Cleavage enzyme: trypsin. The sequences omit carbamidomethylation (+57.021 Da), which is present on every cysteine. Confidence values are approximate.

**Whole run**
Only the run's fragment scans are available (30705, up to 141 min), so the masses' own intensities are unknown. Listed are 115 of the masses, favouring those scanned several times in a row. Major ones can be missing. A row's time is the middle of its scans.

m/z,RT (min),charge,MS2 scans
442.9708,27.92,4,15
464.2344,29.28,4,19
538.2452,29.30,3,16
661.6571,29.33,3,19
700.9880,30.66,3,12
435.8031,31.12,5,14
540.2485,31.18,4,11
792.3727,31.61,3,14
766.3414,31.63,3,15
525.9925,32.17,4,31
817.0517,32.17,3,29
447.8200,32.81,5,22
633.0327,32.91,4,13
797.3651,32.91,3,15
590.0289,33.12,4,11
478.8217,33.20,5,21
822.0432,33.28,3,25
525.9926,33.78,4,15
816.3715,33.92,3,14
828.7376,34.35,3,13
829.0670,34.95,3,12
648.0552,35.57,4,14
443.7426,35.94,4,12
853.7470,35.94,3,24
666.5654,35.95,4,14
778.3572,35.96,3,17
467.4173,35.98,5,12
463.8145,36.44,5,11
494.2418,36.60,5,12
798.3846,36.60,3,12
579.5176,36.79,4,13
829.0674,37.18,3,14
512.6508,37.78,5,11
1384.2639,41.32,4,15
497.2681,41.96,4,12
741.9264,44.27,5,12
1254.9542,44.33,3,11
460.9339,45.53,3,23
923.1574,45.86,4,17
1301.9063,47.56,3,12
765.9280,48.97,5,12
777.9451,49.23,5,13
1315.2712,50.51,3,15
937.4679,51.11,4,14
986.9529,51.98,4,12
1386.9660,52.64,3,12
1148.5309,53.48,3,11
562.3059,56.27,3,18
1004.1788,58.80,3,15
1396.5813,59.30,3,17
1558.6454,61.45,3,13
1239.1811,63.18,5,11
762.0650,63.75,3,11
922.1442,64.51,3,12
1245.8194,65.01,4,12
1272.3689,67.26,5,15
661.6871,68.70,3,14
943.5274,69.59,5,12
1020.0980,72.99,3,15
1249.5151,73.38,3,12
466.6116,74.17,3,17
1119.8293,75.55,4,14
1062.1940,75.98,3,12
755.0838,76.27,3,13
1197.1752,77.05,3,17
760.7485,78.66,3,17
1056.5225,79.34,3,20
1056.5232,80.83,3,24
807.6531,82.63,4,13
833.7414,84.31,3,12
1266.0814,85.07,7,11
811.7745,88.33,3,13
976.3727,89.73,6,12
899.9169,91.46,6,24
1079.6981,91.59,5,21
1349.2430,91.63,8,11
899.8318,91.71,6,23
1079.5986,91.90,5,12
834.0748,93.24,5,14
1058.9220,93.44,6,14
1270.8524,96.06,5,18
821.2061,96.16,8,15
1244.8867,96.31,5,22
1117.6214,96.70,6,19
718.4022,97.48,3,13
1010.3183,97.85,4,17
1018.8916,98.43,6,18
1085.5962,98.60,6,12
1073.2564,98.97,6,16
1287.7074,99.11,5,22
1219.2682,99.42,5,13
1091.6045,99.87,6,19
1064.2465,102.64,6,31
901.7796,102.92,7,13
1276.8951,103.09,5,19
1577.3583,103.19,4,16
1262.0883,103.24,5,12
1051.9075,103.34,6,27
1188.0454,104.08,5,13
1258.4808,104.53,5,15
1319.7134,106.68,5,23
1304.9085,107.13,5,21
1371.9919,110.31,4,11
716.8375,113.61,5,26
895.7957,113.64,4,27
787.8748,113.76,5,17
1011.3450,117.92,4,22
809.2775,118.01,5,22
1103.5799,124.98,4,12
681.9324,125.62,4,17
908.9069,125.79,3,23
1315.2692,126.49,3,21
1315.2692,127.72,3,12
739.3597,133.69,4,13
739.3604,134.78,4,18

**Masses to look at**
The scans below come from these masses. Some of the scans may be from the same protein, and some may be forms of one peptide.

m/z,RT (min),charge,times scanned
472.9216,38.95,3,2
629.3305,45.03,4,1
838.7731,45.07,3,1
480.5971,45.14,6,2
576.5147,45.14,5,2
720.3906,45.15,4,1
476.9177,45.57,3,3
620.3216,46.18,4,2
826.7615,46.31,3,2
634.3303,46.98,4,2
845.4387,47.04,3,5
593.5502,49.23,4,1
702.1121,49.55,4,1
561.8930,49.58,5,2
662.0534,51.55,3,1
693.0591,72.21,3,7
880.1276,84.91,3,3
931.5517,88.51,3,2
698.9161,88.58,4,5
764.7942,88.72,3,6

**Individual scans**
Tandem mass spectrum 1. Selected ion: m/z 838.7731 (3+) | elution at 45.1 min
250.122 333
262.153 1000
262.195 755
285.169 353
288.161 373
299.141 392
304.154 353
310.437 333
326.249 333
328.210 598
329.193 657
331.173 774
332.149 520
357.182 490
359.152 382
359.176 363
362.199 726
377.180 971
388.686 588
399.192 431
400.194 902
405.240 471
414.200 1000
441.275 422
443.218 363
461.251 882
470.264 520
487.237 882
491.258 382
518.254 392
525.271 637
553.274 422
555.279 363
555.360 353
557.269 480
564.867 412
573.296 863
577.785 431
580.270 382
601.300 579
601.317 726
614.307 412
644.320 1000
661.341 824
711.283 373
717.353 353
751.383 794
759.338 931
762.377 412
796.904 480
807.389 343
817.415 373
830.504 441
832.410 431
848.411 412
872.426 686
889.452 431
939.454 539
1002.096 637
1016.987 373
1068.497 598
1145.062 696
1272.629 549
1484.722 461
Call: LLVDIQHGHKTGYYLDQRDSR (confidence 0.90)
Interpreted peaks: 262.15 (y2), 326.25 (b3), 331.17 (y5(2+)), 332.15 (internal HGH), 357.18 (internal DIQ), 359.18 (y3-H2O), 377.18 (y3), 388.69 (y6(2+)), 400.19 (internal DQR), 441.28 (b4), 518.25 (y8-NH3(2+)), 644.32 (y5-NH3), 661.34 (y5), 751.38 (y12(2+)), 759.34 (y6-NH3), 848.41 (y14(2+)), 872.43 (y7-NH3), 889.45 (y7), 1272.63 (y10), 1484.72 (y12-NH3)

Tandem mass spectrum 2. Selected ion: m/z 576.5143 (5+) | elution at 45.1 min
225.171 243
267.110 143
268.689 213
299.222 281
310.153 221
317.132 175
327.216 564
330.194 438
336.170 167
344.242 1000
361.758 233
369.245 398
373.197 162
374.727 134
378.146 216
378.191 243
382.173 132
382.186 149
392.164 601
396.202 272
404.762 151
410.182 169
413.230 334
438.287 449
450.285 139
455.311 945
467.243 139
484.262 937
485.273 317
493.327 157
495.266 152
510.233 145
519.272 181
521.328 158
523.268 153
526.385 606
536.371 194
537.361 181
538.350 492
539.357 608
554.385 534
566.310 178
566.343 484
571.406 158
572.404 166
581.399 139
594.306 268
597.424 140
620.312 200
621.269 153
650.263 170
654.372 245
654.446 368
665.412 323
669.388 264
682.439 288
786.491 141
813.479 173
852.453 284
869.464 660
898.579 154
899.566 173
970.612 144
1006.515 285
Call: RLGKVQMLAQAAEEHPLHGGTGIAHTR (confidence 0.90)
Interpreted peaks: 268.69 (b5-H2O(2+)), 299.22 (a3), 310.15 (internal AHT), 327.22 (b3), 396.20 (y3-NH3), 413.23 (y3), 438.29 (b4-NH3), 455.31 (b4), 467.24 (y4-NH3), 484.26 (y4), 526.39 (a5), 536.37 (b5-H2O), 554.39 (b5), 654.37 (y6), 654.45 (a6), 665.41 (b6-NH3), 682.44 (b6), 813.48 (b7), 869.46 (y9), 1006.52 (y10)

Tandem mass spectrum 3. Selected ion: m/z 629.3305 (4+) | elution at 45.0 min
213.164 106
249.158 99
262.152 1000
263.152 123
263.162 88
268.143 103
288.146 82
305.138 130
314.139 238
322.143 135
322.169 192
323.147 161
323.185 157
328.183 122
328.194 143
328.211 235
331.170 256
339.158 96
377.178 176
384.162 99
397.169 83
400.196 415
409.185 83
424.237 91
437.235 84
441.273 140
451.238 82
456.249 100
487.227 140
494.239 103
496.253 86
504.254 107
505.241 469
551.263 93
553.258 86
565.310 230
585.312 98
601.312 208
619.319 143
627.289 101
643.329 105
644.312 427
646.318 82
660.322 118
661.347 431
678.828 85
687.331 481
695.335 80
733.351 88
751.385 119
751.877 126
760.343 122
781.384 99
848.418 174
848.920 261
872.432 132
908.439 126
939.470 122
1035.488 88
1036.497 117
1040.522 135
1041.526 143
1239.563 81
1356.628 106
The same neutral mass as scan 1, at another charge and at about the same time. The peaks in common include that scan's b4, y2, y3, y5, y5(2+), y12(2+) and y14(2+).
Call: LLVDIQHGHKTGYYLDQRDSR (confidence 0.90)
Interpreted peaks: 262.15 (y2), 322.14 (internal TGY), 322.17 (y5-H2O(2+)), 323.15 (internal QHG), 323.19 (internal GHK), 331.17 (y5(2+)), 377.18 (y3), 400.20 (internal DQR), 441.27 (b4), 456.25 (internal VDIQ), 487.23 (internal QRDS), 494.24 (internal DIQH), 643.33 (y5-H2O), 644.31 (y5-NH3), 661.35 (y5), 678.83 (y11-NH3(2+)), 687.33 (y11(2+)), 751.39 (y12(2+)), 848.42 (y14(2+)), 848.92 (y14(2+)+i), 872.43 (y7-NH3), 908.44 (y15-NH3(2+)), 1035.49 (y8-NH3), 1356.63 (y11-NH3)

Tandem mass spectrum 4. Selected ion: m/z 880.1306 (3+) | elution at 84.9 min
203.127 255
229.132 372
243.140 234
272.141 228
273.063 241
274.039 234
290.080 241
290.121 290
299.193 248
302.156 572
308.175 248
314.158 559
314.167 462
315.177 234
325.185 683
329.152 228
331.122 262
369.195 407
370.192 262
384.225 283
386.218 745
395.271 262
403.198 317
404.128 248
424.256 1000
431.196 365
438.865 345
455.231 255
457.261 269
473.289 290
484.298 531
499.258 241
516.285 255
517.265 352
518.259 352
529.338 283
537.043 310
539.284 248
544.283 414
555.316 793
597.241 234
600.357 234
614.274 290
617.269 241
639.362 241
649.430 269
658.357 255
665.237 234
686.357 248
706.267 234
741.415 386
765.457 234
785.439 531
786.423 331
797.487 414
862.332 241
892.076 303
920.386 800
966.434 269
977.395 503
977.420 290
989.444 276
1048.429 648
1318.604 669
Call: MVAELQLPINVIGVLAGCENMPGGR (confidence 0.90)
Interpreted peaks: 272.14 (y3-NH3), 302.16 (b3), 369.20 (y4-NH3), 384.23 (internal NVIG), 386.22 (y4), 404.13 (internal CEN), 424.26 (internal PINV), 431.20 (b4), 516.29 (a5), 517.27 (y5), 544.28 (b5), 614.27 (y6-NH3), 785.44 (b7), 920.39 (y8), 977.40 (y9), 1048.43 (y10)

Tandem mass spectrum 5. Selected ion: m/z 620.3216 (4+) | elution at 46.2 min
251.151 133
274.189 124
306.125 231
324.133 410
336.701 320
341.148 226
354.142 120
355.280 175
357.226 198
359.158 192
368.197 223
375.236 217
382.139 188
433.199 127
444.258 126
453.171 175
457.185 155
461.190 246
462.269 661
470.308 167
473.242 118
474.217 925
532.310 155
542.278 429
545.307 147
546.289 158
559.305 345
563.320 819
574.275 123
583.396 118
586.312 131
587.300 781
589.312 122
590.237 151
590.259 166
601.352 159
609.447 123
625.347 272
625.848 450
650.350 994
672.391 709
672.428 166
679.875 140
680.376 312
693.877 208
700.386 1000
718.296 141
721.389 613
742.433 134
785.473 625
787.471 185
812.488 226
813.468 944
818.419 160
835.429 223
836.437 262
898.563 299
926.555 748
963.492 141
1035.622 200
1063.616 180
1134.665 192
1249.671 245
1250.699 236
Call: AMDRILILHADHEQNASTSTVR (confidence 0.99)
Interpreted peaks: 251.15 (internal LH), 274.19 (y2), 324.13 (internal HAD), 357.23 (y3-H2O), 375.24 (y3), 382.14 (internal DHE), 444.26 (y4-H2O), 457.19 (b4-NH3), 461.19 (internal HADH), 462.27 (y4), 473.24 (y9-H2O(2+)), 474.22 (b4), 532.31 (b9(2+)), 545.31 (y5-H2O), 546.29 (y5-NH3), 559.31 (a5), 563.32 (y5), 587.30 (b5), 625.35 (b11(2+)), 650.35 (y6), 672.39 (a6), 693.88 (b12(2+)), 700.39 (b6), 721.39 (y7), 785.47 (a7), 813.47 (b7), 835.43 (y8), 898.56 (a8), 926.56 (b8), 963.49 (y9), 1035.62 (a9), 1063.62 (b9), 1249.67 (b11)

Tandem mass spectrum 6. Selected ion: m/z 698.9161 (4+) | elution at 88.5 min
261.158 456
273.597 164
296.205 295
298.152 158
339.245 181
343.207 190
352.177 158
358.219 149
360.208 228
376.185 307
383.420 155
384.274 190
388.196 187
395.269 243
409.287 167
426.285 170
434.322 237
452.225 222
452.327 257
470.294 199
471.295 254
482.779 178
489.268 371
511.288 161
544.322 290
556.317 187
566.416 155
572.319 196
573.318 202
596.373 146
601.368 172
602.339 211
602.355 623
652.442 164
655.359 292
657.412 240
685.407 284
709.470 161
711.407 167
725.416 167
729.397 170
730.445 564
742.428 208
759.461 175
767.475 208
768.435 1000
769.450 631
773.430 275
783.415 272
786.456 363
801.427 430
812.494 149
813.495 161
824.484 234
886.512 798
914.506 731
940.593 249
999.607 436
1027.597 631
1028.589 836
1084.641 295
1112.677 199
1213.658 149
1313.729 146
Call: IGSSRAITQLILNLVEGSPIKLIDGGK (confidence 0.99)
Interpreted peaks: 261.16 (y3), 343.21 (b7(2+)), 376.19 (y4), 388.20 (internal GSSR), 452.33 (internal PIKL), 489.27 (y5), 544.32 (a6), 572.32 (b6), 602.36 (y6), 657.41 (a7), 685.41 (b7), 730.45 (y7), 768.44 (b8-H2O), 786.46 (b8), 886.51 (a9), 914.51 (b9), 940.59 (y9), 999.61 (a10), 1027.60 (b10), 1084.64 (y11), 1213.66 (y12)

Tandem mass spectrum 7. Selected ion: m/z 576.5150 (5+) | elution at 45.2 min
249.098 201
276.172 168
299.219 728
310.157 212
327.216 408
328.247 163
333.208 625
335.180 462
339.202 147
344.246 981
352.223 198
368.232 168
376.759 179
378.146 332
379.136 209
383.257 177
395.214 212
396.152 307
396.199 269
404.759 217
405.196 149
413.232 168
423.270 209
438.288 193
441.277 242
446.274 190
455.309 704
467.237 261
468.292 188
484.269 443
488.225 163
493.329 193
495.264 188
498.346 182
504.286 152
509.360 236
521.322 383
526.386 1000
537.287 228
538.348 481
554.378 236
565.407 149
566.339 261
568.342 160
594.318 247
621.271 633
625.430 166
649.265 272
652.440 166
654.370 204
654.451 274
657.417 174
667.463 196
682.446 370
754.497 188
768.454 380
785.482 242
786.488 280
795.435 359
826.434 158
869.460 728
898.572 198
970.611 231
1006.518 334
The same precursor as scan 2 and at about the same time. The peaks in common include that scan's b4, b5, b6, y3, y4, y6, y9 and y10.
Call: RLGKVQMLAQAAEEHPLHGGTGIAHTR (confidence 0.90)
Interpreted peaks: 299.22 (a3), 327.22 (b3), 333.21 (b9(3+)), 395.21 (y3-H2O), 396.15 (internal EEH), 396.20 (y3-NH3), 413.23 (y3), 438.29 (b4-NH3), 455.31 (b4), 467.24 (y4-NH3), 484.27 (y4), 526.39 (a5), 554.38 (b5), 654.37 (y6), 682.45 (b6), 869.46 (y9), 1006.52 (y10)

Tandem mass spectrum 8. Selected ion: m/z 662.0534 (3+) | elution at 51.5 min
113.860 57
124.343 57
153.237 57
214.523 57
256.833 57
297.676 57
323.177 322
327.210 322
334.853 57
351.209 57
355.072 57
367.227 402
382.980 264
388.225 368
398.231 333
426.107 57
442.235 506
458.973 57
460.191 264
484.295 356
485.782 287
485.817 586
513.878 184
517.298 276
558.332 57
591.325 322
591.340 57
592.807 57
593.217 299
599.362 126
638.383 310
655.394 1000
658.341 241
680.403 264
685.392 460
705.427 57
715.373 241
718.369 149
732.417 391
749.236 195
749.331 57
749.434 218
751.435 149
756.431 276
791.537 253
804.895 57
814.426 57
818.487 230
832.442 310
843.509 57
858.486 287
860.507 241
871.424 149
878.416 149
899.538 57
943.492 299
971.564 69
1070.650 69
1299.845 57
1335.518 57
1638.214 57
Call: EYRVAIKGPLTTPVGGGIR (confidence 0.90)
Interpreted peaks: 442.24 (y5-NH3), 485.78 (y10(2+)), 558.33 (y6), 655.39 (y7), 715.37 (b6-NH3), 732.42 (b6), 756.43 (y8), 860.51 (b7)

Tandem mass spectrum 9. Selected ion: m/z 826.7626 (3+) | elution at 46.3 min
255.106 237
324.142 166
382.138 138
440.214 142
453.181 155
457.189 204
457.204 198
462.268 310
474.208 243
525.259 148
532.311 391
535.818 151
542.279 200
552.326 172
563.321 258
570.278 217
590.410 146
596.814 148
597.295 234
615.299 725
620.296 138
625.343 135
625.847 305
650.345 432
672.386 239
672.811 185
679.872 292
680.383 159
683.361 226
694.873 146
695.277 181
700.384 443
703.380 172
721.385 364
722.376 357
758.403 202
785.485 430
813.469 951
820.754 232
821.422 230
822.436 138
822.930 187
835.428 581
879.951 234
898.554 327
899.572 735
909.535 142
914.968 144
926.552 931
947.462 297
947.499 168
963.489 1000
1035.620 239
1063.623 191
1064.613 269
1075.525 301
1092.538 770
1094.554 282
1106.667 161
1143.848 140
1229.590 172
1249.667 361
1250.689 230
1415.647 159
The same neutral mass as scan 5, in a different charge state and at about the same time. Recurring here: that scan's b11, b11(2+), y4, y5, y6, y7, y8 and y9.
Call: AMDRILILHADHEQNASTSTVR (confidence 0.99)
Interpreted peaks: 382.14 (internal DHE), 457.19 (b4-NH3), 462.27 (y4), 474.21 (b4), 532.31 (b9(2+)), 563.32 (y5), 570.28 (b5-NH3), 615.30 (y11(2+)), 625.34 (b11(2+)), 650.35 (y6), 672.39 (a6), 672.81 (y12(2+)), 683.36 (b6-NH3), 700.38 (b6), 703.38 (y7-H2O), 721.39 (y7), 758.40 (b13(2+)), 813.47 (b7), 820.75 (parent-H2O(3+)), 835.43 (y8), 898.55 (a8), 909.54 (b8-NH3), 914.97 (b16(2+)), 926.55 (b8), 963.49 (y9), 1035.62 (a9), 1063.62 (b9), 1092.54 (y10), 1229.59 (y11), 1249.67 (b11), 1415.65 (y13)

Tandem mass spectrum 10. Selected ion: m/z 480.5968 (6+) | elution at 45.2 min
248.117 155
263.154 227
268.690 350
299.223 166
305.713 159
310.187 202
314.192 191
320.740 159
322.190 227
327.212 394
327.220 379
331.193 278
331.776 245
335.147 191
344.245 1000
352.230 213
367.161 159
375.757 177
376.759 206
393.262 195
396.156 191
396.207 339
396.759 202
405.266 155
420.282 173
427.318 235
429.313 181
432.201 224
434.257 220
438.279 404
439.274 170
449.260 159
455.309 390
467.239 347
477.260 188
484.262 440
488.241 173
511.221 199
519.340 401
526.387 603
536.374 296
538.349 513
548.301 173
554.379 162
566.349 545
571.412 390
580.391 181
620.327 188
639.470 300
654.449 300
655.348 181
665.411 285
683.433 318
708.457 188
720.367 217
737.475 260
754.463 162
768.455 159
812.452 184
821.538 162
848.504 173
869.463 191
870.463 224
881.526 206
The same neutral mass as scan 7, in a different charge state and at about the same time. The peaks in common include that scan's b3, b4, b5, y4 and y9.
Call: RLGKVQMLAQAAEEHPLHGGTGIAHTR (confidence 0.90)
Interpreted peaks: 268.69 (b5-H2O(2+)), 299.22 (a3), 310.19 (b3-NH3), 322.19 (internal IAH), 327.21 (b3), 396.16 (internal EEH), 427.32 (a4), 438.28 (b4-NH3), 455.31 (b4), 467.24 (y4-NH3), 484.26 (y4), 526.39 (a5), 536.37 (b5-H2O), 554.38 (b5), 665.41 (b6-NH3), 812.45 (y8), 869.46 (y9), 870.46 (y25(3+))

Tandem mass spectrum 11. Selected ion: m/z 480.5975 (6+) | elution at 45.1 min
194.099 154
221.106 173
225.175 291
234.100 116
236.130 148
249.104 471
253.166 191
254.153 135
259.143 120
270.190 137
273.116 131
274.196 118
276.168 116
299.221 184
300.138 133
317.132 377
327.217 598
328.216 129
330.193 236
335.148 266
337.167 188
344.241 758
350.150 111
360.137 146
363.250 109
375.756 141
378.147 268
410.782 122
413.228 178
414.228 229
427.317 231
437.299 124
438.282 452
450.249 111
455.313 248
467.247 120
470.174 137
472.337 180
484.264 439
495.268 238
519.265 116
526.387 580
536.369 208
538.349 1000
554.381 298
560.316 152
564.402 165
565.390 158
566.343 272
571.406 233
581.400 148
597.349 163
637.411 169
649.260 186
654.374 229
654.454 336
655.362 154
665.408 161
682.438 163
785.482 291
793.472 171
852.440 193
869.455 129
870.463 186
Same neutral mass as scan 7, in a different charge state and at about the same time. Recurring here: scan 7's b3, b4, b5, b6, y3, y4, y6 and y9.
Call: RLGKVQMLAQAAEEHPLHGGTGIAHTR (confidence 0.90)
Interpreted peaks: 253.17 (b2-NH3), 259.14 (y2-NH3), 270.19 (b2), 276.17 (y2), 299.22 (a3), 327.22 (b3), 413.23 (y3), 427.32 (a4), 437.30 (b4-H2O), 438.28 (b4-NH3), 455.31 (b4), 467.25 (y4-NH3), 484.26 (y4), 526.39 (a5), 536.37 (b5-H2O), 554.38 (b5), 560.32 (y11(2+)), 597.35 (y5), 654.37 (y6), 665.41 (b6-NH3), 682.44 (b6), 852.44 (y9-NH3), 869.46 (y9), 870.46 (y25(3+))

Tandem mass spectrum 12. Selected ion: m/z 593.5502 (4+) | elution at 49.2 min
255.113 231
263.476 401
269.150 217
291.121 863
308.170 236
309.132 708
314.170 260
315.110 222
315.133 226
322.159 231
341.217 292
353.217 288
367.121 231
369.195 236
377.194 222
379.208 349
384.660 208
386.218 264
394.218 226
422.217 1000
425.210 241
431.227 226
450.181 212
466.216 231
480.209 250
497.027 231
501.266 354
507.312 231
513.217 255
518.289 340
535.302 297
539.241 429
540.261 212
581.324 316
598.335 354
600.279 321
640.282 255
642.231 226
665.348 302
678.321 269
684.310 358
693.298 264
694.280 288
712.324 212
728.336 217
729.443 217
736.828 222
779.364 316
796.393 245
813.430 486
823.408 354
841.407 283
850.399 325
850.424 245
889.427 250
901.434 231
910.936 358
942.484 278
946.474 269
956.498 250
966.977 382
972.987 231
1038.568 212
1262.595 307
Call: HGNILEIAQRENEATCFGRR (confidence 0.60)
Interpreted peaks: 291.12 (b3-H2O), 309.13 (b3), 314.17 (internal EIA), 315.13 (internal NEA), 341.22 (internal NIL), 394.22 (a4), 422.22 (b4), 425.21 (y7-H2O(2+)), 518.29 (y4-NH3), 535.30 (b5), 678.32 (y5-NH3), 779.36 (y6-NH3), 796.39 (y6), 850.40 (y7-NH3), 966.98 (y16-NH3(2+))

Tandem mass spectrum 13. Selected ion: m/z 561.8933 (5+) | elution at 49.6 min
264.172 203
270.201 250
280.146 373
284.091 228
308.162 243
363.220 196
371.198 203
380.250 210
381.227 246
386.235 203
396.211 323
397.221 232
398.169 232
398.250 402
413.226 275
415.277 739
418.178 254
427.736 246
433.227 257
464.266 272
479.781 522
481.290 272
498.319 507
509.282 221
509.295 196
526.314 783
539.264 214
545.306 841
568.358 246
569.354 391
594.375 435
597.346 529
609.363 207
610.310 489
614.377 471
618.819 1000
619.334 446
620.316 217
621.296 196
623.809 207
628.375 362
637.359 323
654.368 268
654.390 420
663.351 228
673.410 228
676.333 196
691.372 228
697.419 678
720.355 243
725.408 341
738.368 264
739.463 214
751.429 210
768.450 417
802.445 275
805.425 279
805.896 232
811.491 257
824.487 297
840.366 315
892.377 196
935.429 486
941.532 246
Call: VAQIRQQIEEATSDYDREKLQER (confidence 0.90)
Interpreted peaks: 398.25 (internal QIR), 413.23 (internal RQQ), 479.78 (y7(2+)), 526.31 (internal QIRQ), 545.31 (y4), 568.36 (b5), 610.31 (y9-NH3(2+)), 618.82 (y9(2+)), 673.41 (y5), 676.33 (y10(2+)), 802.45 (y6), 805.90 (y13(2+)), 824.49 (b7), 941.53 (y7-NH3)

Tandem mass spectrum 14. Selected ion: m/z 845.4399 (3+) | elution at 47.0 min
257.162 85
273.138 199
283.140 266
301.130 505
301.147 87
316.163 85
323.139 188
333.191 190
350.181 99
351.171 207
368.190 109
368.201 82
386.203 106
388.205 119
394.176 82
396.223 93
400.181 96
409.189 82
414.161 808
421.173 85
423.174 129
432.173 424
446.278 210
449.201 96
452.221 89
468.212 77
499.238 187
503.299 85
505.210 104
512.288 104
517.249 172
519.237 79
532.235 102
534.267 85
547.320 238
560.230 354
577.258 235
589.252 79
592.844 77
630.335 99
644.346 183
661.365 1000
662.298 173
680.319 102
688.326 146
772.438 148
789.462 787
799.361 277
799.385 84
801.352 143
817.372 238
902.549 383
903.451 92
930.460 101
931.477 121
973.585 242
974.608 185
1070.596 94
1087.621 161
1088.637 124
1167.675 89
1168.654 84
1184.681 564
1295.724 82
Call: HYMQKEIYEQPNAIKNTLTGR (confidence 0.99)
Interpreted peaks: 257.16 (internal QK), 273.14 (a2), 283.14 (internal PNA), 301.13 (b2), 316.16 (y3-NH3), 333.19 (y3), 386.20 (internal QKE), 388.21 (internal MQK), 400.18 (b6-H2O(2+)), 409.19 (b6(2+)), 414.16 (b3-H2O), 421.17 (internal YEQ), 423.17 (internal YMQ), 432.17 (b3), 446.28 (y4), 517.25 (internal MQKE), 532.24 (a4), 547.32 (y5), 560.23 (b4), 592.84 (y11(2+)), 644.35 (y6-NH3), 661.37 (y6), 688.33 (b5), 772.44 (y7-NH3), 789.46 (y7), 799.36 (b6-H2O), 817.37 (b6), 902.55 (y8), 930.46 (b7), 973.59 (y9), 1070.60 (y10-NH3), 1087.62 (y10), 1184.68 (y11), 1295.72 (y12-NH3)

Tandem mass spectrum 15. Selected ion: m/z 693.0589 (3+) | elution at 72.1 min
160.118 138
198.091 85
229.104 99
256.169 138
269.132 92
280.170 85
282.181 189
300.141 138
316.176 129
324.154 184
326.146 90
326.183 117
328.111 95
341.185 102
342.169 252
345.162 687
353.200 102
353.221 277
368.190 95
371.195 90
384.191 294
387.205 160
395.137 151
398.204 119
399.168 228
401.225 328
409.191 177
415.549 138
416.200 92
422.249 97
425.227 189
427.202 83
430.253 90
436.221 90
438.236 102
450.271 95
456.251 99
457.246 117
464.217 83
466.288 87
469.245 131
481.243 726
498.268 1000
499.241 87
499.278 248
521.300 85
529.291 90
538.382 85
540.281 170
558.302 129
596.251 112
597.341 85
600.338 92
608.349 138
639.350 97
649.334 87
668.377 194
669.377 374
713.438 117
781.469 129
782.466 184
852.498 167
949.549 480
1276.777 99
Call: NMVAAGSGITLLPALAVPPER (confidence 0.90)
Interpreted peaks: 256.17 (internal ALA), 282.18 (internal LPA), 326.18 (y6-NH3(2+)), 345.16 (b3), 353.22 (internal PALA), 384.19 (y3-NH3), 399.17 (b4-NH3), 401.23 (y3), 416.20 (b4), 481.24 (y4-NH3), 498.27 (y4), 597.34 (y5), 668.38 (y6), 781.47 (y7), 852.50 (y8), 949.55 (y9), 1276.78 (y12)

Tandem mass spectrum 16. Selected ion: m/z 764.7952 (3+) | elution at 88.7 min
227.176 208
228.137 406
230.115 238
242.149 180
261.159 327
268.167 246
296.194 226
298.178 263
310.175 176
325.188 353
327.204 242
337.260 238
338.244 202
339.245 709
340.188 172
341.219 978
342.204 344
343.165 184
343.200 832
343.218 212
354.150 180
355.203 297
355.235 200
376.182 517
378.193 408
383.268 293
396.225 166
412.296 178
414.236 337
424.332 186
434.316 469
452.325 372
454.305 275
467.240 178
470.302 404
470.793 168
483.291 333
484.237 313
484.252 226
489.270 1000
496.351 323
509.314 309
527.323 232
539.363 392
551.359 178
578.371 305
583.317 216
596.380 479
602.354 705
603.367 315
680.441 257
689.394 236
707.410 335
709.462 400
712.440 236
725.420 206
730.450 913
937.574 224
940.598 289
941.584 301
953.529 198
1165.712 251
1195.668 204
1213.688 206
Against scan 6, the neutral mass is about 500.27 Da lighter. Recurring here: that scan's y3, y4, y5, y6, y7 and y9. Moved by the same mass: scan 6's b9 to 414.24 (b4 here), b10 to 527.32 (b5 here).
Call: AITQLILNLVEGSPIKLIDGGK (confidence 0.90)
Interpreted peaks: 261.16 (y3), 268.17 (b3-H2O), 298.18 (internal SPI), 325.19 (internal ITQ-H2O), 327.20 (internal NLV), 341.22 (internal ILN), 342.20 (internal LVE), 343.17 (internal IDGG), 343.20 (internal ITQ), 355.20 (internal GSPI), 355.24 (internal QLI), 376.18 (y4), 396.23 (b4-H2O), 414.24 (b4), 452.33 (internal PIKL), 454.31 (internal LILN), 470.30 (internal KLID), 470.79 (y9(2+)), 489.27 (y5), 509.31 (b5-H2O), 527.32 (b5), 602.35 (y6), 680.44 (internal PIKLID), 712.44 (y7-H2O), 730.45 (y7), 940.60 (y9), 1195.67 (y12-H2O), 1213.69 (y12)

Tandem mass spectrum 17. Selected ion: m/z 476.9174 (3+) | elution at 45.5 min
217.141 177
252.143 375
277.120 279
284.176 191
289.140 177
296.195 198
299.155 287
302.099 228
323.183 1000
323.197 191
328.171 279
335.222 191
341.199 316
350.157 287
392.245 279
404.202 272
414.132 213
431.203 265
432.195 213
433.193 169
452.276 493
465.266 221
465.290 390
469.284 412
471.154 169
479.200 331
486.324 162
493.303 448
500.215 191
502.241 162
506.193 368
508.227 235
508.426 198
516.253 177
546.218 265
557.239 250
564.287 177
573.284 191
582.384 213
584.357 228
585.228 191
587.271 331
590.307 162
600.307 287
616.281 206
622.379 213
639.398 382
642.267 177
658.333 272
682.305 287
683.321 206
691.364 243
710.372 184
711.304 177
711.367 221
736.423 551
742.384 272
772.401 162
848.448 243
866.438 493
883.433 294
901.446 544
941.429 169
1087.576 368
Call: MIPGFEDGIKGHK (confidence 0.90)
Interpreted peaks: 217.14 (a2), 284.18 (y2), 323.18 (y3-H2O), 341.20 (y3), 469.28 (y4), 564.29 (b11-H2O(2+)), 573.28 (b11(2+)), 582.38 (y5), 622.38 (y6-NH3), 639.40 (y6), 736.42 (y7-H2O), 866.44 (y8-NH3), 1087.58 (y10)

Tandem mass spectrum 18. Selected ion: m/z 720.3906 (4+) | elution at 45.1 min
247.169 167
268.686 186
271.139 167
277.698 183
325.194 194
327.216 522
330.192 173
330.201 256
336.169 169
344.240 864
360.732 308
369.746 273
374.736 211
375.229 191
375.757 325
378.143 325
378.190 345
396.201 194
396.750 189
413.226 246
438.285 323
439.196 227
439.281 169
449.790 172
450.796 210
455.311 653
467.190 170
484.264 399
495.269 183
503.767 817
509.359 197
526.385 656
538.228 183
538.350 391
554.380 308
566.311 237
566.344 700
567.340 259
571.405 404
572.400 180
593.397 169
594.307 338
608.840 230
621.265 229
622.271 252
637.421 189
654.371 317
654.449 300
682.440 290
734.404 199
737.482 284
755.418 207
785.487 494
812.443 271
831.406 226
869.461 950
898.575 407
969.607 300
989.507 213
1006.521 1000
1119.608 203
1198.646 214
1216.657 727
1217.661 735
Same neutral mass as scan 2, at another charge and at about the same time. Shared peaks include scan 2's b4, b5, b6, y3, y4, y6, y9 and y10.
Call: RLGKVQMLAQAAEEHPLHGGTGIAHTR (confidence 0.99)
Interpreted peaks: 268.69 (b5-H2O(2+)), 271.14 (internal AQA), 327.22 (b3), 396.20 (y3-NH3), 413.23 (y3), 438.29 (b4-NH3), 455.31 (b4), 467.19 (internal AEEH), 484.26 (y4), 503.77 (y10(2+)), 526.39 (a5), 554.38 (b5), 654.37 (y6), 682.44 (b6), 755.42 (y7), 812.44 (y8), 869.46 (y9), 1006.52 (y10), 1119.61 (y11), 1198.65 (y12-H2O), 1216.66 (y12), 1217.66 (y12+i)

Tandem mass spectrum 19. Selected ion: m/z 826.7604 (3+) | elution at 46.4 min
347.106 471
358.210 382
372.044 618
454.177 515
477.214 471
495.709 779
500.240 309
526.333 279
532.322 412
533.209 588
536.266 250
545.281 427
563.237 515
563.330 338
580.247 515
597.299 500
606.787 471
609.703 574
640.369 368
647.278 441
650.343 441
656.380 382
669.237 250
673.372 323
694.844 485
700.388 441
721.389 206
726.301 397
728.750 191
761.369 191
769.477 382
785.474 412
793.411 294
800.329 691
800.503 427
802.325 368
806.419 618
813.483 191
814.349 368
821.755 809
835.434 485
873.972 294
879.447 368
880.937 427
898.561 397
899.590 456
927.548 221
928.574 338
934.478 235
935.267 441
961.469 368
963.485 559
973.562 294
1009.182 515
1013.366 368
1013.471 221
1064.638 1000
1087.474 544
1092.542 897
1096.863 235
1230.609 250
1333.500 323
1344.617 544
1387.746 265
Same neutral mass as scan 5, at another charge and at about the same time. The peaks in common include that scan's b6, b7, y6, y7, y8 and y9.
Call: AMDRILILHADHEQNASTSTVR (confidence 0.90)
Interpreted peaks: 358.21 (y3-NH3), 606.79 (y11-NH3(2+)), 650.34 (y6), 700.39 (b6), 721.39 (y7), 785.47 (a7), 813.48 (b7), 835.43 (y8), 879.45 (b15(2+)), 880.94 (y16-H2O(2+)), 963.49 (y9), 1092.54 (y10), 1344.62 (y12)

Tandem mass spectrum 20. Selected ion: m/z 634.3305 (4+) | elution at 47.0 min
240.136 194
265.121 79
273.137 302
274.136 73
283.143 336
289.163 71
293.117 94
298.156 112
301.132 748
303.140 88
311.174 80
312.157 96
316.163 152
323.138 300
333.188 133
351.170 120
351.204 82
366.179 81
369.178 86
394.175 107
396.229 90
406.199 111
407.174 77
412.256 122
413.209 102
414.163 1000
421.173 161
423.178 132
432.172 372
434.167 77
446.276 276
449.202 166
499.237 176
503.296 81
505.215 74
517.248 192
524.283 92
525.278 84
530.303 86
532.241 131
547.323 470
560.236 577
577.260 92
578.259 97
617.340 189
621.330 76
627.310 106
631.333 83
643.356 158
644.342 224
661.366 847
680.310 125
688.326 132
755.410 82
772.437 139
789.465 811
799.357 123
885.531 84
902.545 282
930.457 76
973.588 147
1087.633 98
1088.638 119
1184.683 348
Same neutral mass as scan 14, in a different charge state and at about the same time. The peaks in common include that scan's y4, y5, y6, y7, y8, y9, y10 and y11.
Call: HYMQKEIYEQPNAIKNTLTGR (confidence 0.99)
Interpreted peaks: 265.12 (internal YE-CO), 273.14 (a2), 283.14 (internal PNA), 293.12 (internal YE), 301.13 (b2), 316.16 (y3-NH3), 333.19 (y3), 396.23 (internal PNAI), 406.20 (internal EIY), 414.16 (b3-H2O), 421.17 (internal YEQ), 432.17 (b3), 446.28 (y4), 517.25 (internal MQKE), 530.30 (y5-NH3), 532.24 (a4), 547.32 (y5), 560.24 (b4), 643.36 (y6-H2O), 644.34 (y6-NH3), 661.37 (y6), 688.33 (b5), 772.44 (y7-NH3), 789.47 (y7), 799.36 (b6-H2O), 885.53 (y8-NH3), 902.55 (y8), 930.46 (b7), 973.59 (y9), 1087.63 (y10), 1088.64 (y10+i), 1184.68 (y11)

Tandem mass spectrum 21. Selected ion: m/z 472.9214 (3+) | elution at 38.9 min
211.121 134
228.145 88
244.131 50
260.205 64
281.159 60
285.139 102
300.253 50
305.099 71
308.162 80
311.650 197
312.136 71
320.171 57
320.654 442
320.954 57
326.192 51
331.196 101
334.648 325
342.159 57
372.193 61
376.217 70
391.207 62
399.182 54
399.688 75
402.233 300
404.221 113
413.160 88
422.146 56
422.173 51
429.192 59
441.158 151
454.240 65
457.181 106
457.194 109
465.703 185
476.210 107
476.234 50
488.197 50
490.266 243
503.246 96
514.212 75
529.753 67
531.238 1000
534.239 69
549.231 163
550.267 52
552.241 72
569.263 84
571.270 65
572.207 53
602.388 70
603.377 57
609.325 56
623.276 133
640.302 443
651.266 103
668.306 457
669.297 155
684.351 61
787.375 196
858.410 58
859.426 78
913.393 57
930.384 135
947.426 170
Call: ARMDGHFDKVLK (confidence 0.99)
Interpreted peaks: 211.12 (b2-NH3), 228.15 (b2), 331.20 (a3), 334.65 (b6(2+)), 342.16 (b3-NH3), 399.18 (b7-H2O(2+)), 441.16 (internal MDGH), 457.18 (b4-NH3), 465.70 (b8(2+)), 490.27 (internal FDKV), 514.21 (b5-NH3), 529.75 (b9(2+)), 531.24 (b5), 602.39 (y5), 640.30 (a6), 651.27 (b6-NH3), 668.31 (b6), 930.38 (b8)

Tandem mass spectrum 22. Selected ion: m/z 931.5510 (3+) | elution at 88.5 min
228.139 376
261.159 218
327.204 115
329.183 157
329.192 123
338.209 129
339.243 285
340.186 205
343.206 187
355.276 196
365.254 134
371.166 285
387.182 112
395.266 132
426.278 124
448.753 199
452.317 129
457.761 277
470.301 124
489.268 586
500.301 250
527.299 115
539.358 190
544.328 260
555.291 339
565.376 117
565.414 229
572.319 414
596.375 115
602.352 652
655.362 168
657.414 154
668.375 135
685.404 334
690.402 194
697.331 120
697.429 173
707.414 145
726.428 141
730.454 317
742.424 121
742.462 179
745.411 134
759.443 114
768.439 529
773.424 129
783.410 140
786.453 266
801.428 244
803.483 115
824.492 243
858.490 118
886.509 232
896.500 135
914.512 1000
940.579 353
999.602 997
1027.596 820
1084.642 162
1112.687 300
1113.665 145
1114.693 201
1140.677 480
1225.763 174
The same neutral mass as scan 6, in a different charge state and at about the same time. Recurring here: that scan's b9, b10, y3, y5, y6, y7, y9 and y11.
Call: IGSSRAITQLILNLVEGSPIKLIDGGK (confidence 0.90)
Interpreted peaks: 261.16 (y3), 327.20 (internal NLV), 339.24 (internal PIK), 343.21 (b7(2+)), 448.75 (b9-H2O(2+)), 457.76 (b9(2+)), 470.30 (internal KLID), 489.27 (y5), 544.33 (a6), 555.29 (b6-NH3), 565.41 (internal PIKLI), 572.32 (b6), 602.35 (y6), 668.38 (b7-NH3), 685.40 (b7), 730.45 (y7), 768.44 (b8-H2O), 786.45 (b8), 896.50 (b9-H2O), 914.51 (b9), 940.58 (y9), 999.60 (a10), 1027.60 (b10), 1084.64 (y11), 1112.69 (a11), 1140.68 (b11)

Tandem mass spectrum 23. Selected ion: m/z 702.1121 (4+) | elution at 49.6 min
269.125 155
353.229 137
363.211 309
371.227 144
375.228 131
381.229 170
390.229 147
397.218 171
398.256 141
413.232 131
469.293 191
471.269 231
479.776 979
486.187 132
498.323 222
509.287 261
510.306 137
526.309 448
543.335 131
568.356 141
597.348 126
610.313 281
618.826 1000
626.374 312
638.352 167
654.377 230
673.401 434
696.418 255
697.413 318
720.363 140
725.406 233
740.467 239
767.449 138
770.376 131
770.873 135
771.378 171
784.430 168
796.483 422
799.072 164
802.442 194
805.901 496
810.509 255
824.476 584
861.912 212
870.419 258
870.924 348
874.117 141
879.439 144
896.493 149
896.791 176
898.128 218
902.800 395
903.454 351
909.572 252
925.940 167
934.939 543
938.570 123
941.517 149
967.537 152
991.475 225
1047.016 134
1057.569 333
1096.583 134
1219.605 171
Same neutral mass as scan 13, in a different charge state and at about the same time. The peaks in common include scan 13's b5, b7, y5, y6, y7(2+), y9(2+) and y13(2+).
Call: VAQIRQQIEEATSDYDREKLQER (confidence 0.99)
Interpreted peaks: 371.23 (internal EKL), 469.29 (internal AQIR), 471.27 (y7-NH3(2+)), 479.78 (y7(2+)), 526.31 (internal QIRQ), 568.36 (b5), 610.31 (y9-NH3(2+)), 618.83 (y9(2+)), 673.40 (y5), 696.42 (b6), 770.38 (y12(2+)), 770.87 (y12(2+)+i), 771.38 (y12(2+)+2i), 784.43 (y6-H2O), 796.48 (a7), 802.44 (y6), 805.90 (y13(2+)), 824.48 (b7), 861.91 (y14-NH3(2+)), 870.42 (y14(2+)), 870.92 (y14(2+)+i), 902.80 (y22(3+)), 925.94 (y15-H2O(2+)), 934.94 (y15(2+)), 941.52 (y7-NH3), 991.48 (y16(2+)), 1219.61 (y9-NH3)

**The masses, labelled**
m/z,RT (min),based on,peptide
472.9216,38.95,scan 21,ARMDGHFDKVLK
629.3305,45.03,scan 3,LLVDIQHGHKTGYYLDQRDSR
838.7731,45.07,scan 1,LLVDIQHGHKTGYYLDQRDSR
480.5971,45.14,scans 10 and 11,RLGKVQMLAQAAEEHPLHGGTGIAHTR
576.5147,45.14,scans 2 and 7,RLGKVQMLAQAAEEHPLHGGTGIAHTR
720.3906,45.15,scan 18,RLGKVQMLAQAAEEHPLHGGTGIAHTR
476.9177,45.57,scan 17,MIPGFEDGIKGHK
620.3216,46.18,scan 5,AMDRILILHADHEQNASTSTVR
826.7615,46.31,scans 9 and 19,AMDRILILHADHEQNASTSTVR
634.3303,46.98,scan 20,HYMQKEIYEQPNAIKNTLTGR
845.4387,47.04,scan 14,HYMQKEIYEQPNAIKNTLTGR
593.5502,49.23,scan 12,HGNILEIAQRENEATCFGRR (uncertain)
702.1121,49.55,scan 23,VAQIRQQIEEATSDYDREKLQER
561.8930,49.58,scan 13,VAQIRQQIEEATSDYDREKLQER
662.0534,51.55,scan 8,EYRVAIKGPLTTPVGGGIR
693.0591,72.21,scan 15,NMVAAGSGITLLPALAVPPER
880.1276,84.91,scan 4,MVAELQLPINVIGVLAGCENMPGGR
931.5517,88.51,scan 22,IGSSRAITQLILNLVEGSPIKLIDGGK
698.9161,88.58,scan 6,IGSSRAITQLILNLVEGSPIKLIDGGK
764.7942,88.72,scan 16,AITQLILNLVEGSPIKLIDGGK